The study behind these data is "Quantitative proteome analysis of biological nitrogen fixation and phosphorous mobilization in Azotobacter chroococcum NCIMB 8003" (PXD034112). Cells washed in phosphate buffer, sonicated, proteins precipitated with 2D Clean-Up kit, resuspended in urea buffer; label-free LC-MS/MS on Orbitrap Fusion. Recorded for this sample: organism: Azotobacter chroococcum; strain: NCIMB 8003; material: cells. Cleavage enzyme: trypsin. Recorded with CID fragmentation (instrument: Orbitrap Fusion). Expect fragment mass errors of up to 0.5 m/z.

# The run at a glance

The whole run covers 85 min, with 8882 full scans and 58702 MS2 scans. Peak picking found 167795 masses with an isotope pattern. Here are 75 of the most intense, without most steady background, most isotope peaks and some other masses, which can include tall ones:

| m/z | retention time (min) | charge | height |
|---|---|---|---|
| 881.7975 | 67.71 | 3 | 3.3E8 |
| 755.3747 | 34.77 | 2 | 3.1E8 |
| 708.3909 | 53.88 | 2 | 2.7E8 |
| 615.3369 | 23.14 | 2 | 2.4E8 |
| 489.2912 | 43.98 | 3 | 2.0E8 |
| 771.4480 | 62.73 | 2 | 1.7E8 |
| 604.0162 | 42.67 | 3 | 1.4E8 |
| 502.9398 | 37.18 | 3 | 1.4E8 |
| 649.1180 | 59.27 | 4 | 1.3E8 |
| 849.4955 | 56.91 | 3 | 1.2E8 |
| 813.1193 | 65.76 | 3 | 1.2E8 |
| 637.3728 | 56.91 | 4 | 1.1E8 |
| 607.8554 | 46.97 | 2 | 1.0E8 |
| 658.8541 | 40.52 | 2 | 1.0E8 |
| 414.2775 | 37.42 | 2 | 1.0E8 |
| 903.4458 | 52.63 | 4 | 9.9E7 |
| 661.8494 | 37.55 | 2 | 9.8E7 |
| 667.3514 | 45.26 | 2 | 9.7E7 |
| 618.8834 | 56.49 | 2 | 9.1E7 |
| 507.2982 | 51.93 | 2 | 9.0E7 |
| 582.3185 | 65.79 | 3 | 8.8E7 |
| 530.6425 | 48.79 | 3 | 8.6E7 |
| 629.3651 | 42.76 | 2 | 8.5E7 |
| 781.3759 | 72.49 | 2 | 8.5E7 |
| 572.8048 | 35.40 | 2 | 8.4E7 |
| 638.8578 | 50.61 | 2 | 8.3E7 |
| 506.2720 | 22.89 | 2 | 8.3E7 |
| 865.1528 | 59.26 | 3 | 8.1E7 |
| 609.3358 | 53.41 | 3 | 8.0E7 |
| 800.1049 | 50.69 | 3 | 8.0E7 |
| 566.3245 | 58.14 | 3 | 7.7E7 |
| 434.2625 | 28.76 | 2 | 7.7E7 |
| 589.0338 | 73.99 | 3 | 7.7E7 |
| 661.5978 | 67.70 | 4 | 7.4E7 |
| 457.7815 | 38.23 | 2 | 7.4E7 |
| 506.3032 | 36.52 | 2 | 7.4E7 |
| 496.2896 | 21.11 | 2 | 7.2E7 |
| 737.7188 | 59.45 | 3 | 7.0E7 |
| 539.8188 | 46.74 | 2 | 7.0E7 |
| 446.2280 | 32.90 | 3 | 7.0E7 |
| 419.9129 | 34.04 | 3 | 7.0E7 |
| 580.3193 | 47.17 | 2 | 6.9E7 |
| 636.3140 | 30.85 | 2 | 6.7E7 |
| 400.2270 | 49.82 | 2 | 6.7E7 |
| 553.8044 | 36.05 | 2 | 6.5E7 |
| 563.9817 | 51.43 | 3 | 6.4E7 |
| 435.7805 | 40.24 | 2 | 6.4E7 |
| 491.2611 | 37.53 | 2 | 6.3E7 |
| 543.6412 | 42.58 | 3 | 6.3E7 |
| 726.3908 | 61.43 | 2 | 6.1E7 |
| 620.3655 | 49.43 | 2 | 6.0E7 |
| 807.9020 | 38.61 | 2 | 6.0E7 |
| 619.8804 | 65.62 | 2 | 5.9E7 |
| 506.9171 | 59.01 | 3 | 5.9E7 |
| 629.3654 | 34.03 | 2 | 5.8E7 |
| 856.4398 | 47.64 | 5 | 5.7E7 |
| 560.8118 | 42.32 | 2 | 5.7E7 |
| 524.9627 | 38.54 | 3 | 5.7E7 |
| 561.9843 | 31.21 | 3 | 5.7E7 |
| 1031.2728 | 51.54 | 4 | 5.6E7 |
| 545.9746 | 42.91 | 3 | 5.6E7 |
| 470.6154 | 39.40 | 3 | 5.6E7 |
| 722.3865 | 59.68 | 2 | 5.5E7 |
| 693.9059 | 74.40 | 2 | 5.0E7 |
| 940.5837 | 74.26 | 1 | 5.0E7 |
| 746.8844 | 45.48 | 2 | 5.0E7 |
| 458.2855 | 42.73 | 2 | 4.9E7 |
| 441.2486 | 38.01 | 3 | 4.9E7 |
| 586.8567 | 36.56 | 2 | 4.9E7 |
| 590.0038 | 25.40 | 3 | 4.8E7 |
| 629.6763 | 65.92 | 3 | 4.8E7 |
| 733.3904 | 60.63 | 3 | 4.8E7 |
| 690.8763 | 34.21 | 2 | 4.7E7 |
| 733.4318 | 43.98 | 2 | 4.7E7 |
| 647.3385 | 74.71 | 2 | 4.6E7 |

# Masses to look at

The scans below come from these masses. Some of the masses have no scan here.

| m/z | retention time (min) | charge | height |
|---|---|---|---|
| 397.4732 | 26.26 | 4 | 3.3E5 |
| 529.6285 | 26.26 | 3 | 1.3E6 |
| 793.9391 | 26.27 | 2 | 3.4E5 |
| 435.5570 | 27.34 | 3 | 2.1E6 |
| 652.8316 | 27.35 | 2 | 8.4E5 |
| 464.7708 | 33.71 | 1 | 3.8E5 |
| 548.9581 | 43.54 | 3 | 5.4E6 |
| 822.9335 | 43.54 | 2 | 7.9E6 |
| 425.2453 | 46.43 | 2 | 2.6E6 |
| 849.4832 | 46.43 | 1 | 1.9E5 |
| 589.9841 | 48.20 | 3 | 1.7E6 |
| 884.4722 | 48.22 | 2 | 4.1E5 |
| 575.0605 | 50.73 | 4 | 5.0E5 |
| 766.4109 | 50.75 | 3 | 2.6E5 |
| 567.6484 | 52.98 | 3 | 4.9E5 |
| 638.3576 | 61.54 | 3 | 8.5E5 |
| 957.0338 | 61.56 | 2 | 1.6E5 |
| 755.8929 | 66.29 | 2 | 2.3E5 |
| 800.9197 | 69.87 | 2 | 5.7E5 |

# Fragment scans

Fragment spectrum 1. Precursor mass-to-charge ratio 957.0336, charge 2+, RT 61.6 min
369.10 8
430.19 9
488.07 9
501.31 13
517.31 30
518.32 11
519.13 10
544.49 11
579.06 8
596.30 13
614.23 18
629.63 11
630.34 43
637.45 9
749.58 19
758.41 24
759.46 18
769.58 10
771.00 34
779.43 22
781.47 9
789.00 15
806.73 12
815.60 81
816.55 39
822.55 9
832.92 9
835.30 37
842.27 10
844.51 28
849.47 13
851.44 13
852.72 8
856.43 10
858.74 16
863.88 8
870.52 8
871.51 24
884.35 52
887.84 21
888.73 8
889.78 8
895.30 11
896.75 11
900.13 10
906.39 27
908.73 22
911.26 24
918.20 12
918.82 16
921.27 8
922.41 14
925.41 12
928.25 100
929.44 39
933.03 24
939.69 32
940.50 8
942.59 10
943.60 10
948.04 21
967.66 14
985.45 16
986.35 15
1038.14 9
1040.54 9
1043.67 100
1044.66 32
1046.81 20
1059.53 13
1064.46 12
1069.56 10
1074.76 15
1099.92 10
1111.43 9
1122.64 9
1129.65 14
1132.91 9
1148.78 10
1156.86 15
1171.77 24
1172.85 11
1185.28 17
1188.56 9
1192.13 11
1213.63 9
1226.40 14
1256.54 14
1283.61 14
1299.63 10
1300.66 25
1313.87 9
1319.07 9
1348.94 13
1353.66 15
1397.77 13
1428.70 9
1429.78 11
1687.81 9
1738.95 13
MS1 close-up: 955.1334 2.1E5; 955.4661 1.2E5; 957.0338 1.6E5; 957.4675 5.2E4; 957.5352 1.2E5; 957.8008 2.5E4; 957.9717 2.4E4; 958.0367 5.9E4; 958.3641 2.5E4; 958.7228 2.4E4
Marked peaks: 430.19 = y4 | 517.31 = y5 | 518.32 = y5 isotope | 596.30 = b5-H2O | 614.23 = b5 | 630.34 = y6 | 758.41 = y7 | 779.43 = y14++ | 815.60 = y8 | 816.55 = y8 isotope | 870.52 = b7 | 928.25 = y9 | 929.44 = y9 isotope | 948.04 = precursor-H2O++ | 985.45 = b8 | 1043.67 = y10 | 1044.66 = y10 isotope | 1171.77 = y11 | 1172.85 = y11 isotope | 1283.61 = b11 | 1299.63 = y12 | 1428.70 = y13 | 1738.95 = b16
Assignment: LLEEEQKDLGQISAAIR
Probability correct: 99%

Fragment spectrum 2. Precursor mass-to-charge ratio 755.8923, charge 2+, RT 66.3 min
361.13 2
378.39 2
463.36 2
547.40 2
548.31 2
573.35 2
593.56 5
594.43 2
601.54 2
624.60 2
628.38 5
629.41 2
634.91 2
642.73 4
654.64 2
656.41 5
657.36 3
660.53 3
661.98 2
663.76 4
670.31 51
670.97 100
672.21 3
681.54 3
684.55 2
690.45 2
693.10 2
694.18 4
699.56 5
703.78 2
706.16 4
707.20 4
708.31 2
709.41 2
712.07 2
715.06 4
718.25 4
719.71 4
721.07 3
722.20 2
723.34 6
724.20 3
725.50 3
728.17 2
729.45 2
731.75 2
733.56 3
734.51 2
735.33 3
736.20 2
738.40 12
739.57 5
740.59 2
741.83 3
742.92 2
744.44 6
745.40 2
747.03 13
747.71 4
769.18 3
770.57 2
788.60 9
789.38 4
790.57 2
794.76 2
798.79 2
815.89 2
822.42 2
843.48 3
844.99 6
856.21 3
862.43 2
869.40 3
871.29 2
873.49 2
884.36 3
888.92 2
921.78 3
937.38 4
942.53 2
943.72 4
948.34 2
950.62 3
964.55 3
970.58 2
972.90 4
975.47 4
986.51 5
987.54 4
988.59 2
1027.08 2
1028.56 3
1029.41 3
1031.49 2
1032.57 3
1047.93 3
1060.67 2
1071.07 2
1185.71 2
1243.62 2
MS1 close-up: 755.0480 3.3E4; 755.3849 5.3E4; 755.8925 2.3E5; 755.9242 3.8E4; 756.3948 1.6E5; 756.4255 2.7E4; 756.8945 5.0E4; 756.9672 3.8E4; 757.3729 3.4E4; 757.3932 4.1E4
Marked peaks: 660.53 = y5 | 670.31 = y13++ | 723.34 = b8 | 724.20 = b8 isotope | 747.03 = precursor-H2O++ | 788.60 = y7 | 964.55 = b11 | 1185.71 = y11
Assignment: GNPGPGGWGALLVC(cam)R
Probability correct: 50%
Not ruled out: other (confidence 50%)

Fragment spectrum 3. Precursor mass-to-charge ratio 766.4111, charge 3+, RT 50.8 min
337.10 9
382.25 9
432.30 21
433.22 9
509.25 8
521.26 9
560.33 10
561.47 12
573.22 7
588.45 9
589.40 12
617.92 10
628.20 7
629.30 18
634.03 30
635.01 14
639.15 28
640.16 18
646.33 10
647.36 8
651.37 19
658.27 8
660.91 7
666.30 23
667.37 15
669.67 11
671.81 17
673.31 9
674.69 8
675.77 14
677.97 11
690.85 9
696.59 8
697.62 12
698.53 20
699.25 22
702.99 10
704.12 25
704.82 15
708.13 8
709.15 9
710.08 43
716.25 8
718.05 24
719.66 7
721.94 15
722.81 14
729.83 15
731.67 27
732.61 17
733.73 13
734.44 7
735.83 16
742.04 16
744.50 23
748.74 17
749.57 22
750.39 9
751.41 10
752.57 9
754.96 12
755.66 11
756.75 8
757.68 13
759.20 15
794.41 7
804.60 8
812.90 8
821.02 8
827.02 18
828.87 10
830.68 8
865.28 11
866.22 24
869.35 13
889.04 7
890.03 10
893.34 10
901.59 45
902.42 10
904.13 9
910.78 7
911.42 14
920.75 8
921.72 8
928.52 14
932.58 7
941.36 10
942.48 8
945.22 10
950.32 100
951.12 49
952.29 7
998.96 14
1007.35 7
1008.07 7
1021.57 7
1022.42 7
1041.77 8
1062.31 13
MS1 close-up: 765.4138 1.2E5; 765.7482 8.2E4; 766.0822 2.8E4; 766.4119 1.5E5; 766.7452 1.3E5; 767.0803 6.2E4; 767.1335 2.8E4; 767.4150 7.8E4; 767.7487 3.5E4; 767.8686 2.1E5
Marked peaks: 432.30 = y4 | 560.33 = y5 | 588.45 = y10++ | 634.03 = y17+++ | 639.15 = y11++ | 673.31 = y6 | 696.59 = y12++ | 710.08 = y19+++ | 812.90 = b15++ | 901.59 = y16++ | 950.32 = y17++ | 1007.35 = y18++ | 1021.57 = b10 | 1062.31 = b20++
Assignment: GLNNPPNAKDTPFEELKGSLR
Probability correct: 99%

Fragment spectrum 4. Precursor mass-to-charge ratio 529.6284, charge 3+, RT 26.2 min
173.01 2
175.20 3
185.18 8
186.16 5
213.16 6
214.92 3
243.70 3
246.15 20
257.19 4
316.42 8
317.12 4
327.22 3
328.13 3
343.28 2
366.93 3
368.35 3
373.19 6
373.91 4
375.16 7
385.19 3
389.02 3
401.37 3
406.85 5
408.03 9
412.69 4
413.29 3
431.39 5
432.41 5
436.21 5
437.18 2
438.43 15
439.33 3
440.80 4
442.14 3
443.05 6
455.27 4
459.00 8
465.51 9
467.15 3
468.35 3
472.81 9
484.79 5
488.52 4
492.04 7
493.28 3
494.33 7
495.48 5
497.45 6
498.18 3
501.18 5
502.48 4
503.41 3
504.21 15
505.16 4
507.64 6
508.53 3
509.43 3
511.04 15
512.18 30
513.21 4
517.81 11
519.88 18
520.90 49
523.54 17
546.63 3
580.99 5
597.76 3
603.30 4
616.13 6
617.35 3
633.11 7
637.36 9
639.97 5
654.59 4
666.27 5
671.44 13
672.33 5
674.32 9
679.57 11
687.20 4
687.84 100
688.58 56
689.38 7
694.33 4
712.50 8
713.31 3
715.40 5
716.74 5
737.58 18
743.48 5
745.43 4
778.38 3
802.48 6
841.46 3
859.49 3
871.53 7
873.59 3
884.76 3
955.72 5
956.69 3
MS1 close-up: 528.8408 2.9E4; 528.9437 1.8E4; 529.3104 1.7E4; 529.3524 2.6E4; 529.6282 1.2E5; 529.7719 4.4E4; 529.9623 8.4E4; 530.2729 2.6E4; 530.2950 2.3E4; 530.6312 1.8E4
Marked peaks: 175.20 = y1 | 185.18 = a2 | 213.16 = b2 | 246.15 = y2 | 375.16 = y3 | 438.43 = y8++ | 504.21 = y4 | 505.16 = y4 isotope | 637.36 = y11++ | 671.44 = b12++ | 687.84 = y12++ | 712.50 = b6 | 713.31 = b6 isotope | 737.58 = y13++
Assignment: LVTLREGADKEEAR
Probability correct: 99%

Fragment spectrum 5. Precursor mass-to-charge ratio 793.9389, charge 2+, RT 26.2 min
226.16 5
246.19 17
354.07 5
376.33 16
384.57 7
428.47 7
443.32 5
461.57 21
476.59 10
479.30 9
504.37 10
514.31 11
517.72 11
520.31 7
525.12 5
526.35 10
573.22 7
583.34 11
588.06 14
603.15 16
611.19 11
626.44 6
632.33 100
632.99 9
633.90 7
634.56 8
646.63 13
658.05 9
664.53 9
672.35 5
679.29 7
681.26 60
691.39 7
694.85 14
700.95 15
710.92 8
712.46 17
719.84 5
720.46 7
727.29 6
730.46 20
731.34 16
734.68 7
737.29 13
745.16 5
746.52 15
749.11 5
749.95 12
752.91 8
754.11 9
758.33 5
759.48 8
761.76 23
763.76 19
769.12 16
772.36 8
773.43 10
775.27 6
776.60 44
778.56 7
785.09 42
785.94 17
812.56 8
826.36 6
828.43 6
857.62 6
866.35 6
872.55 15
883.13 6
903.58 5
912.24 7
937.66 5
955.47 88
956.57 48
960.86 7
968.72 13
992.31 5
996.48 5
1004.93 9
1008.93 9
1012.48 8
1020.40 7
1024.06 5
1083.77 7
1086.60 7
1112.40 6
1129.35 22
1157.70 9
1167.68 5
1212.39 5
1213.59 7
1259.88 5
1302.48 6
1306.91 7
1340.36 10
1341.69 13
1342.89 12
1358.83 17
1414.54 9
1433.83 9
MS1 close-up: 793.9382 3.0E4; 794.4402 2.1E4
The same neutral mass as scan 4, at another charge and at about the same time. The peaks in common include scan 4's b6, y2, y4 and y13++.
Marked peaks: 246.19 = y2 | 504.37 = y4 | 583.34 = b5 | 632.33 = y5 | 712.46 = b6 | 737.29 = y13++ | 785.09 = precursor-H2O++ | 812.56 = a8 | 955.47 = b9 | 956.57 = b9 isotope | 1341.69 = b12 | 1342.89 = b12 isotope
Assignment: LVTLREGADKEEAR
Probability correct: 99%

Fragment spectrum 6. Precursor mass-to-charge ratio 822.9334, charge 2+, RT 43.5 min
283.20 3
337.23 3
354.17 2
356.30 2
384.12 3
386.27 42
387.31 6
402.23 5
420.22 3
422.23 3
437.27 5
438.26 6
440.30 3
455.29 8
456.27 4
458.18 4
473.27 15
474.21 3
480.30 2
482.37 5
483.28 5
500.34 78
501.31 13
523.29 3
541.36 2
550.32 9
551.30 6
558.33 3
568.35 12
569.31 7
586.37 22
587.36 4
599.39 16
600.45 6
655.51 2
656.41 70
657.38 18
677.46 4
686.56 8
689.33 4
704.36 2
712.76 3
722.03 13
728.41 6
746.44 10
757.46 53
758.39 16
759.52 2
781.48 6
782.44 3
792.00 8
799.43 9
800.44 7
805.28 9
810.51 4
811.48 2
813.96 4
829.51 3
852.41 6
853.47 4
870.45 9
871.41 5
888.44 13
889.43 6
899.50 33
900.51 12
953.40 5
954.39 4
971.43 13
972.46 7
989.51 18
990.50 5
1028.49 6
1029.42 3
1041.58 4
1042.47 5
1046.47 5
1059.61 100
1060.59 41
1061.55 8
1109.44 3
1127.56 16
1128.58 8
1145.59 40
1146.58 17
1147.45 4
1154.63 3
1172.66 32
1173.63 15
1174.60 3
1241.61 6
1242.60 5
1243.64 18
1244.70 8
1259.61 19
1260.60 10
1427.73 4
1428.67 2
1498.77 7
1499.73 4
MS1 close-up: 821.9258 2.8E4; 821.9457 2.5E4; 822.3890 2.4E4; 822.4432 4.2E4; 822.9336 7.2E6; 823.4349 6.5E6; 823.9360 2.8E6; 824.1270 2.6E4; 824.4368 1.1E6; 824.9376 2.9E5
Marked peaks: 386.27 = y4 | 387.31 = y4 isotope | 402.23 = b4 | 455.29 = b5-H2O | 473.27 = b5 | 474.21 = b5 isotope | 482.37 = y5-H2O | 483.28 = y5-NH3 | 500.34 = y5 | 501.31 = y5 isotope | 558.33 = a6 | 568.35 = b6-H2O | 586.37 = b6 | 587.36 = b6 isotope | 599.39 = y6 | 600.45 = y6 isotope | 656.41 = y7 | 657.38 = y7 isotope | 722.03 = y15++ | 728.41 = b7-H2O | 746.44 = b7 | 757.46 = y8 | 758.39 = y8 isotope | 799.43 = b8-H2O | 810.51 = y9-H2O | 813.96 = precursor-H2O++ | 870.45 = b9-H2O | 888.44 = b9 | 889.43 = b9 isotope | 899.50 = y10 | 900.51 = y10 isotope | 971.43 = b10-H2O | 989.51 = b10 | 990.50 = b10 isotope | 1028.49 = b11-H2O | 1041.58 = y11-H2O | 1046.47 = b11 | 1059.61 = y11 | 1060.59 = y11 isotope | 1127.56 = b12-H2O | 1145.59 = b12 | 1146.58 = b12 isotope | 1154.63 = y12-H2O | 1172.66 = y12 | 1173.63 = y12 isotope | 1241.61 = b13-H2O | 1243.64 = y13 | 1244.70 = y13 isotope | 1259.61 = b13 | 1260.60 = b13 isotope | 1427.73 = b15 | 1428.67 = b15 isotope | 1498.77 = b16 | 1499.73 = b16 isotope
Assignment: TTAQAIC(cam)AATGVNPAAK
Probability correct: 99%

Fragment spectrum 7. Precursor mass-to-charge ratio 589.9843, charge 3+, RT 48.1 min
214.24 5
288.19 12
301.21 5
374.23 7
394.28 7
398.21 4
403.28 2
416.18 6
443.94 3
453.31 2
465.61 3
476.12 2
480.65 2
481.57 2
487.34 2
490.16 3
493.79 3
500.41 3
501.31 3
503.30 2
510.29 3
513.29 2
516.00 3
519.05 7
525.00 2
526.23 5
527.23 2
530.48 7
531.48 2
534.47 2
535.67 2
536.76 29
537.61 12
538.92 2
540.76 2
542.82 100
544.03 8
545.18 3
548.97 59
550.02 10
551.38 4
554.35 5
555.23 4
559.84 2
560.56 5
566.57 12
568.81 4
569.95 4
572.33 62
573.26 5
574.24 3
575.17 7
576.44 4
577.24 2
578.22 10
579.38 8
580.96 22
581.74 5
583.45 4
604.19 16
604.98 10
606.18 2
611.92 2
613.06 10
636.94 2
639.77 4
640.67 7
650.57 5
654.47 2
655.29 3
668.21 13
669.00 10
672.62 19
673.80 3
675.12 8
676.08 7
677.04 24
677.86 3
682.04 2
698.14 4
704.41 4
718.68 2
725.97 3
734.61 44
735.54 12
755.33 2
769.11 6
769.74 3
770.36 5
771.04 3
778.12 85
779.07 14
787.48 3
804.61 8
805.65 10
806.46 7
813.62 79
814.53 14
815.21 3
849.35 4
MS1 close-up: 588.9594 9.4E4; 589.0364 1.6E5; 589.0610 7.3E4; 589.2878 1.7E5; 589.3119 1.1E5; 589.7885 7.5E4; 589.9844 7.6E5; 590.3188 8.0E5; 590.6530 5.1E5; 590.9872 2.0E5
Marked peaks: 301.21 = b4 | 374.23 = y4 | 416.18 = b5 | 487.34 = y5 | 542.82 = y15+++ | 548.97 = y10++ | 566.57 = y16+++ | 613.06 = y11++ | 677.04 = y12++ | 734.61 = y13++ | 778.12 = y14++ | 787.48 = y7 | 804.61 = y15-H2O++ | 813.62 = y15++
Assignment: AAASDQQPLVHYLGAAR
Probability correct: 99%

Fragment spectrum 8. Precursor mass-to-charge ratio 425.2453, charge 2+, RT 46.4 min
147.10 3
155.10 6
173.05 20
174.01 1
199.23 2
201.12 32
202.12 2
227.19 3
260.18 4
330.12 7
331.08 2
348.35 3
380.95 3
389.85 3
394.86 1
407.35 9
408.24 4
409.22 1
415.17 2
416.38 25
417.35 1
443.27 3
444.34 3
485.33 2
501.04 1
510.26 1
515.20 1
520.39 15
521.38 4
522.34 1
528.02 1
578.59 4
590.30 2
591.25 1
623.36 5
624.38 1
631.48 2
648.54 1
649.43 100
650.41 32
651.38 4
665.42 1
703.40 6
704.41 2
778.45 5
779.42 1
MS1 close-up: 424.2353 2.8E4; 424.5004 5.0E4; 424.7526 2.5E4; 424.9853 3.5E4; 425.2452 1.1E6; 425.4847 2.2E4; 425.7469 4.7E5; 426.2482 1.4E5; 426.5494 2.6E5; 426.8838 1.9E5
Marked peaks: 147.10 = y1 | 173.05 = a2 | 201.12 = b2 | 260.18 = y2 | 330.12 = b3 | 389.85 = y6++ | 407.35 = y3 | 416.38 = precursor-H2O++ | 443.27 = b4 | 520.39 = y4 | 521.38 = y4 isotope | 590.30 = b5 | 591.25 = b5 isotope | 631.48 = y5-H2O | 649.43 = y5 | 650.41 = y5 isotope | 703.40 = b6 | 704.41 = b6 isotope | 778.45 = y6 | 779.42 = y6 isotope
Assignment: AEELFLK
Probability correct: 99%

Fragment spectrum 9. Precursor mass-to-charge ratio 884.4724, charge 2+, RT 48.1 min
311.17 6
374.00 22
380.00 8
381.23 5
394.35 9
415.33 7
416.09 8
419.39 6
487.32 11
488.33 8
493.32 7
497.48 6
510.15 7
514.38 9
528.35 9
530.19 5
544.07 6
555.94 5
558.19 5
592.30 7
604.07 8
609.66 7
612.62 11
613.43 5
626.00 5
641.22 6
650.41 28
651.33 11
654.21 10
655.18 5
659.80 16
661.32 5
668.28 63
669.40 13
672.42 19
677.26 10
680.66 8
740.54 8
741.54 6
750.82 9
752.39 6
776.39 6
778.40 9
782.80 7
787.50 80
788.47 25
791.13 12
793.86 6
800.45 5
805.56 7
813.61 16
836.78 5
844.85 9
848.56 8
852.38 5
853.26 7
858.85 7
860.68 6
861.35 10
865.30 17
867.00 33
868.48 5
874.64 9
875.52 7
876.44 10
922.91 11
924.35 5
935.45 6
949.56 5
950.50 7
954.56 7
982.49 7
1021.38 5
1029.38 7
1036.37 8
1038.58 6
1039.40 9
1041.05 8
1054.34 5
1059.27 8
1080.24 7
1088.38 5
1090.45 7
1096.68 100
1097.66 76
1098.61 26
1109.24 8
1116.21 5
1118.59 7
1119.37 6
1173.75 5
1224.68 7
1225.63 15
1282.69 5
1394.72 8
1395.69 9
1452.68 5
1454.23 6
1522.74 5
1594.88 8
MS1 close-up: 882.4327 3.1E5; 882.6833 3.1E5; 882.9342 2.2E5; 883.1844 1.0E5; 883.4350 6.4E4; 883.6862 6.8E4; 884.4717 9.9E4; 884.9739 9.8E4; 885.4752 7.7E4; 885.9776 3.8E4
Same neutral mass as scan 7, in a different charge state and at about the same time. Recurring here: that scan's b5, y5, y7, y12++, y14++ and y15++.
Marked peaks: 416.09 = b5 | 487.32 = y5 | 650.41 = y6 | 651.33 = y6 isotope | 654.21 = b7-H2O | 655.18 = b7-H2O isotope | 672.42 = b7 | 677.26 = y12++ | 752.39 = b8-NH3 | 778.40 = y14++ | 787.50 = y7 | 788.47 = y7 isotope | 813.61 = y15++ | 868.48 = y8-H2O | 876.44 = precursor-NH3++ | 982.49 = y9-NH3 | 1096.68 = y10 | 1097.66 = y10 isotope | 1118.59 = b11 | 1224.68 = y11 | 1394.72 = b13 | 1522.74 = b15
Assignment: AAASDQQPLVHYLGAAR
Probability correct: 99%

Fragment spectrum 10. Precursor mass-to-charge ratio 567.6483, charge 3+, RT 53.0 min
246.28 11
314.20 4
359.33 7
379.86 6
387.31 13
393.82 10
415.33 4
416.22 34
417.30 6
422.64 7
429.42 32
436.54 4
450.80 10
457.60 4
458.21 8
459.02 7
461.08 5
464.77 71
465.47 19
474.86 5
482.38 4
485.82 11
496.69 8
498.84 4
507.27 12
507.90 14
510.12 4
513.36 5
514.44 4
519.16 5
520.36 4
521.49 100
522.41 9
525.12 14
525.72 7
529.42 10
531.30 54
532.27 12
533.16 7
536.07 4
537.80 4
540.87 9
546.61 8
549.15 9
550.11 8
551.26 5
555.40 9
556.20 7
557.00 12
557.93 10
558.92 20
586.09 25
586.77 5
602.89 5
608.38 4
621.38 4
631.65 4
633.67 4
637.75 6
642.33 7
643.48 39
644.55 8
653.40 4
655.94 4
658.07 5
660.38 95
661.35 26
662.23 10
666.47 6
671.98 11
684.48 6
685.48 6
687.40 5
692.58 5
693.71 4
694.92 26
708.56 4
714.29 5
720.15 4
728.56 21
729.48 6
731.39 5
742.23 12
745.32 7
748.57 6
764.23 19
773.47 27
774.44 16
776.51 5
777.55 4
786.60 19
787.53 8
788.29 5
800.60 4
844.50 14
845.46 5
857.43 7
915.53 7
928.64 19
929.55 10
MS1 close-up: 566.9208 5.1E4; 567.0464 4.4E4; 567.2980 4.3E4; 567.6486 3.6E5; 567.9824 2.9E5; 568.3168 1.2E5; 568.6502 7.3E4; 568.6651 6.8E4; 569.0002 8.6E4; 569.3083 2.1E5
Marked peaks: 246.28 = y2 | 359.33 = y3 | 387.31 = y7++ | 393.82 = b9++ | 416.22 = y4 | 417.30 = y4 isotope | 429.42 = b10++ | 458.21 = y9++ | 464.77 = b11++ | 507.90 = y10++ | 513.36 = y5-H2O | 521.49 = b12++ | 531.30 = y5 | 532.27 = y5 isotope | 586.09 = b13++ | 642.33 = y6-H2O | 643.48 = b14++ | 660.38 = y6 | 661.35 = y6 isotope | 671.98 = b15++ | 687.40 = b8 | 728.56 = b16++ | 764.23 = b17++ | 773.47 = y7 | 774.44 = y7 isotope | 844.50 = y8 | 845.46 = y8 isotope | 857.43 = b10 | 915.53 = y9 | 928.64 = b11 | 929.55 = b11 isotope
Assignment: GAPGHPAVVAAIEDGIAR
Probability correct: 99%

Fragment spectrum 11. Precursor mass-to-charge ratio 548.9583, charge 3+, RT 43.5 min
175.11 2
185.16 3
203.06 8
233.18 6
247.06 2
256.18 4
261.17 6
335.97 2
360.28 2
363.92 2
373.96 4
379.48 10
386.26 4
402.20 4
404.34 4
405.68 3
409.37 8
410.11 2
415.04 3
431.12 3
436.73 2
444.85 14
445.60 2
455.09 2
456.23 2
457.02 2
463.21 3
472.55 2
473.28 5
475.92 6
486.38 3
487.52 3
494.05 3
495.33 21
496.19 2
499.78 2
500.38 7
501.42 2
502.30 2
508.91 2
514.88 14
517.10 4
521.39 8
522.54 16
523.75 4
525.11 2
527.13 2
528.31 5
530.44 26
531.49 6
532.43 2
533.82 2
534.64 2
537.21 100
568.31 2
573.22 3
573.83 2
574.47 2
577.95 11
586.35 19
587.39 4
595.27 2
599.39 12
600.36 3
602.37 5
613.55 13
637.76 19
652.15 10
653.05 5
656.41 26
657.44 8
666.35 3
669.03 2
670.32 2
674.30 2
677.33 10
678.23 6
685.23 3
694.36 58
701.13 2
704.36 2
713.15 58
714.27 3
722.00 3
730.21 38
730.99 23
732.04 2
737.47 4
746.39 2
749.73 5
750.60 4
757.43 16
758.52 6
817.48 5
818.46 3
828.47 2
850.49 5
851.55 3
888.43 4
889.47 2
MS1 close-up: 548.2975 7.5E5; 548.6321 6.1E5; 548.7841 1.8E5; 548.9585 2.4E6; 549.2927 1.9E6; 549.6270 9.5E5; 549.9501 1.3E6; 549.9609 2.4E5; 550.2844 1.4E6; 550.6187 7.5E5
Same neutral mass as scan 6, in a different charge state and at about the same time. The peaks in common include that scan's b5, b6, b9, y4, y5, y6, y7 and y8.
Marked peaks: 175.11 = a2 | 185.16 = b2-H2O | 203.06 = b2 | 256.18 = b3-H2O | 379.48 = y8++ | 386.26 = y4 | 402.20 = b4 | 444.85 = b9++ | 473.28 = b5 | 495.33 = b10++ | 500.38 = y5 | 501.42 = y5 isotope | 514.88 = b11-H2O++ | 521.39 = y11-H2O++ | 530.44 = y11++ | 577.95 = y12-H2O++ | 586.35 = b6 | 587.39 = b6 isotope | 599.39 = y6 | 600.36 = y6 isotope | 613.55 = y13-H2O++ | 656.41 = y7 | 657.44 = y7 isotope | 713.15 = y15-H2O++ | 757.43 = y8 | 758.52 = y8 isotope | 817.48 = b8 | 818.46 = b8 isotope | 828.47 = y9 | 888.43 = b9 | 889.47 = b9 isotope
Assignment: TTAQAIC(cam)AATGVNPAAK
Probability correct: 99%

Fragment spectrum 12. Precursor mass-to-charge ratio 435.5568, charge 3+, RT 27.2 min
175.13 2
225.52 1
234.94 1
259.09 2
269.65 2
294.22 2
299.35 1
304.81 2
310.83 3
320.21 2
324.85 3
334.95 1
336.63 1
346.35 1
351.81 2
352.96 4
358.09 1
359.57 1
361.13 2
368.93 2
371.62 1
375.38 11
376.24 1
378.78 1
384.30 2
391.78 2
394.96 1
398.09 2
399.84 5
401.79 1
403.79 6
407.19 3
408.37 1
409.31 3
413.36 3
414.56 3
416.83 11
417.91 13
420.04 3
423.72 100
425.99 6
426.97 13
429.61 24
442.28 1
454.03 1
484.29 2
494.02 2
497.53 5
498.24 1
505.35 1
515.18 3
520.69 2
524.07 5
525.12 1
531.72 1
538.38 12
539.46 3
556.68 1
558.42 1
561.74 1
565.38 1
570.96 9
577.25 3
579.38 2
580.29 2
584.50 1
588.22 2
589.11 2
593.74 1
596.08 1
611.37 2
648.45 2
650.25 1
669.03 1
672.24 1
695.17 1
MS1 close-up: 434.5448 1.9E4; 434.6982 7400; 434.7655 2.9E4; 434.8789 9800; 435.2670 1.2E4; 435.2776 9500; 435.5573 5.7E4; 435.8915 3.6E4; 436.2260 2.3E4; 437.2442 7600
Marked peaks: 259.09 = b2 | 375.38 = b7-H2O++ | 423.72 = b8-H2O++ | 429.61 = precursor-H2O+++ | 524.07 = y9++ | 538.38 = y4 | 539.46 = y4 isotope | 570.96 = b10-H2O++
Assignment: EEGGRHTPFFK
Probability correct: 95%

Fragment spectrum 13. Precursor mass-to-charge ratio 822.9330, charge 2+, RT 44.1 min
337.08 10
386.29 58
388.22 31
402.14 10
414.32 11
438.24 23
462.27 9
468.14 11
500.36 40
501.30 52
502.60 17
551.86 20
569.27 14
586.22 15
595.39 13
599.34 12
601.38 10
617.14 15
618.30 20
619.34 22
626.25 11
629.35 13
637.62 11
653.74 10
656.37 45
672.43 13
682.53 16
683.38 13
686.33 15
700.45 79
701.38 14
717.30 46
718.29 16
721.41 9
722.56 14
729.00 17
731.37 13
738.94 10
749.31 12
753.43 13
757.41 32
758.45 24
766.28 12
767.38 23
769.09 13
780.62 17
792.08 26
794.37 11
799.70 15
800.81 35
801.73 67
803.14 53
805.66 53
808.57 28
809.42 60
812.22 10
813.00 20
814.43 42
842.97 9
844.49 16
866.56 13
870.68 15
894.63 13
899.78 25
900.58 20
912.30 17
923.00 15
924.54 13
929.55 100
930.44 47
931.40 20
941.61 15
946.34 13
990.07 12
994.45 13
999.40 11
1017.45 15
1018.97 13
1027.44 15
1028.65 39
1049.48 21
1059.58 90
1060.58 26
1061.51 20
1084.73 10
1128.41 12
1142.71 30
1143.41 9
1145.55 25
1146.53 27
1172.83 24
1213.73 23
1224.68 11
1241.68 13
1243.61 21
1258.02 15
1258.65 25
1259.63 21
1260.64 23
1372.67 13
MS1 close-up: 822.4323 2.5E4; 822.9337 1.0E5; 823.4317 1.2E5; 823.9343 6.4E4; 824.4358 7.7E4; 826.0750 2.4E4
The same precursor as scan 6. Shared peaks include that scan's b12, y4, y5, y6, y7, y8, y11 and y13.
Marked peaks: 386.29 = y4 | 402.14 = b4 | 500.36 = y5 | 569.27 = b6-NH3 | 599.34 = y6 | 656.37 = y7 | 757.41 = y8 | 1059.58 = y11 | 1060.58 = y11 isotope | 1145.55 = b12 | 1241.68 = b13-H2O | 1243.61 = y13
Assignment: TTAQAIC(cam)AATGVNPAAK
Probability correct: 99%

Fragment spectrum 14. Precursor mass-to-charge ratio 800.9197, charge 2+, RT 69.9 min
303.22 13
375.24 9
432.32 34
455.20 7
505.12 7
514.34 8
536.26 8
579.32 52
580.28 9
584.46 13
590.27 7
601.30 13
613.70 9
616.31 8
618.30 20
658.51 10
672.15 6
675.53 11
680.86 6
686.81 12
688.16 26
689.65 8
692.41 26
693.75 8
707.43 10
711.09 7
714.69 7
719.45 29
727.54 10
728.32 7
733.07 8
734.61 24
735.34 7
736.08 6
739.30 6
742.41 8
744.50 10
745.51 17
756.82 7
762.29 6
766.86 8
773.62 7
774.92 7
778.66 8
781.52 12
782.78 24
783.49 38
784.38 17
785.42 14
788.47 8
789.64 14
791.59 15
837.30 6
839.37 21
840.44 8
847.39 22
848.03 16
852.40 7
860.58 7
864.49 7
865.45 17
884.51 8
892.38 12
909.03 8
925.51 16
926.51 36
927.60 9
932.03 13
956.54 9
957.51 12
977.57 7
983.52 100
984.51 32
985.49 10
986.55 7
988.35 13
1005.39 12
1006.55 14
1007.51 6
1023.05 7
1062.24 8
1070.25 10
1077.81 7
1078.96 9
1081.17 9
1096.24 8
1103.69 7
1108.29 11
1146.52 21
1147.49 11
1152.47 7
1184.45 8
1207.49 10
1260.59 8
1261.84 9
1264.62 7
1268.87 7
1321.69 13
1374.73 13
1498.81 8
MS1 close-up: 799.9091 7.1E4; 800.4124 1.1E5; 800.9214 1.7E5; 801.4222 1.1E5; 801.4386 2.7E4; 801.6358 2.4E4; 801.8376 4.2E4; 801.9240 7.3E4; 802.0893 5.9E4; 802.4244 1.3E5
Marked peaks: 303.22 = y2 | 432.32 = y3 | 455.20 = b4 | 579.32 = y4 | 580.28 = y4 isotope | 590.27 = a5 | 601.30 = b5-NH3 | 618.30 = b5 | 688.16 = y11++ | 692.41 = y5 | 744.50 = y12++ or b7-H2O | 762.29 = b7 | 839.37 = y6 | 840.44 = y6 isotope | 892.38 = b8-NH3 | 926.51 = y7 | 927.60 = y7 isotope | 983.52 = y8 | 984.51 = y8 isotope | 1146.52 = y9 | 1147.49 = y9 isotope | 1152.47 = b10-NH3 | 1260.59 = y10 | 1374.73 = y11
Assignment: ILNNYGSFLFEQR
Probability correct: 99%

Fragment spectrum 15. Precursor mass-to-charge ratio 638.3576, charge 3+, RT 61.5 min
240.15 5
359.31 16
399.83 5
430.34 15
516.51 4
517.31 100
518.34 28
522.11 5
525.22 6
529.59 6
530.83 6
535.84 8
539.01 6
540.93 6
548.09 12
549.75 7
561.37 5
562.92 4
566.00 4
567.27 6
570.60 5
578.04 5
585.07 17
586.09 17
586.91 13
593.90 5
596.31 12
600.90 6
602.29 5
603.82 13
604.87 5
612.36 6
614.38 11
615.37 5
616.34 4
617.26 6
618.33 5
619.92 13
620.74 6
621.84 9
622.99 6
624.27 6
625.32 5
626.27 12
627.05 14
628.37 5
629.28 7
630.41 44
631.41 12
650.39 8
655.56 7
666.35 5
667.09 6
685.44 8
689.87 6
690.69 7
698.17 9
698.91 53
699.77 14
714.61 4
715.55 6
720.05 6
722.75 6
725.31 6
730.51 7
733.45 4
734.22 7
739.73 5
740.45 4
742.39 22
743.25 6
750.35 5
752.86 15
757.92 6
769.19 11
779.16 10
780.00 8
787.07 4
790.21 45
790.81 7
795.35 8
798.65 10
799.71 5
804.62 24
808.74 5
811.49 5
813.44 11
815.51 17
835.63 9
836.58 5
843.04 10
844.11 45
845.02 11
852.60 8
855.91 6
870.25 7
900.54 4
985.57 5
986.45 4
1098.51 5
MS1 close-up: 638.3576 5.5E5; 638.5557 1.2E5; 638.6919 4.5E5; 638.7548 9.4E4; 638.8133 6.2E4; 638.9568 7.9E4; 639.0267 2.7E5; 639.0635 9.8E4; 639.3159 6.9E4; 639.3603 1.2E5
The same neutral mass as scan 1, at another charge and at about the same time. The peaks in common include scan 1's b5, b8, y4, y5, y6 and y8.
Marked peaks: 359.31 = y3 | 430.34 = y4 | 517.31 = y5 | 518.34 = y5 isotope | 596.31 = b5-H2O | 614.38 = b5 | 615.37 = b5 isotope | 630.41 = y6 | 631.41 = y6 isotope | 650.39 = y12++ | 698.91 = b12++ | 740.45 = y7-H2O | 742.39 = b6 or b13++ | 804.62 = b15-H2O++ | 813.44 = b15++ | 815.51 = y8 | 844.11 = y15++ | 900.54 = y16++ | 985.57 = b8 | 1098.51 = b9
Assignment: LLEEEQKDLGQISAAIR
Probability correct: 99%

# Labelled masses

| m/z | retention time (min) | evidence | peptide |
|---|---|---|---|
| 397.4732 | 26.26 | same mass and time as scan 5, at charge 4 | LVTLREGADKEEAR |
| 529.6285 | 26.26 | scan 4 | LVTLREGADKEEAR |
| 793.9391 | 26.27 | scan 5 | LVTLREGADKEEAR |
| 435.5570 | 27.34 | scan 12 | EEGGRHTPFFK |
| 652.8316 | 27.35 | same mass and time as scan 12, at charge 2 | EEGGRHTPFFK |
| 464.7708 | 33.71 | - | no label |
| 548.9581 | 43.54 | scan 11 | TTAQAIC(cam)AATGVNPAAK |
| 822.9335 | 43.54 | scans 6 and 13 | TTAQAIC(cam)AATGVNPAAK |
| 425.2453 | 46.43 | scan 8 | AEELFLK |
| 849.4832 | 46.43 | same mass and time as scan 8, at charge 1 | AEELFLK |
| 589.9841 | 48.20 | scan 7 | AAASDQQPLVHYLGAAR |
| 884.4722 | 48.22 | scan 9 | AAASDQQPLVHYLGAAR |
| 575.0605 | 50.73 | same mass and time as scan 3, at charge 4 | GLNNPPNAKDTPFEELKGSLR |
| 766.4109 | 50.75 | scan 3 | GLNNPPNAKDTPFEELKGSLR |
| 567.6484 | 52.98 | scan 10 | GAPGHPAVVAAIEDGIAR |
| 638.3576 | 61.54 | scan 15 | LLEEEQKDLGQISAAIR |
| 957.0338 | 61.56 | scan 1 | LLEEEQKDLGQISAAIR |
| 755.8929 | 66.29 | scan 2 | GNPGPGGWGALLVC(cam)R (only a guess) |
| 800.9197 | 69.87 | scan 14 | ILNNYGSFLFEQR |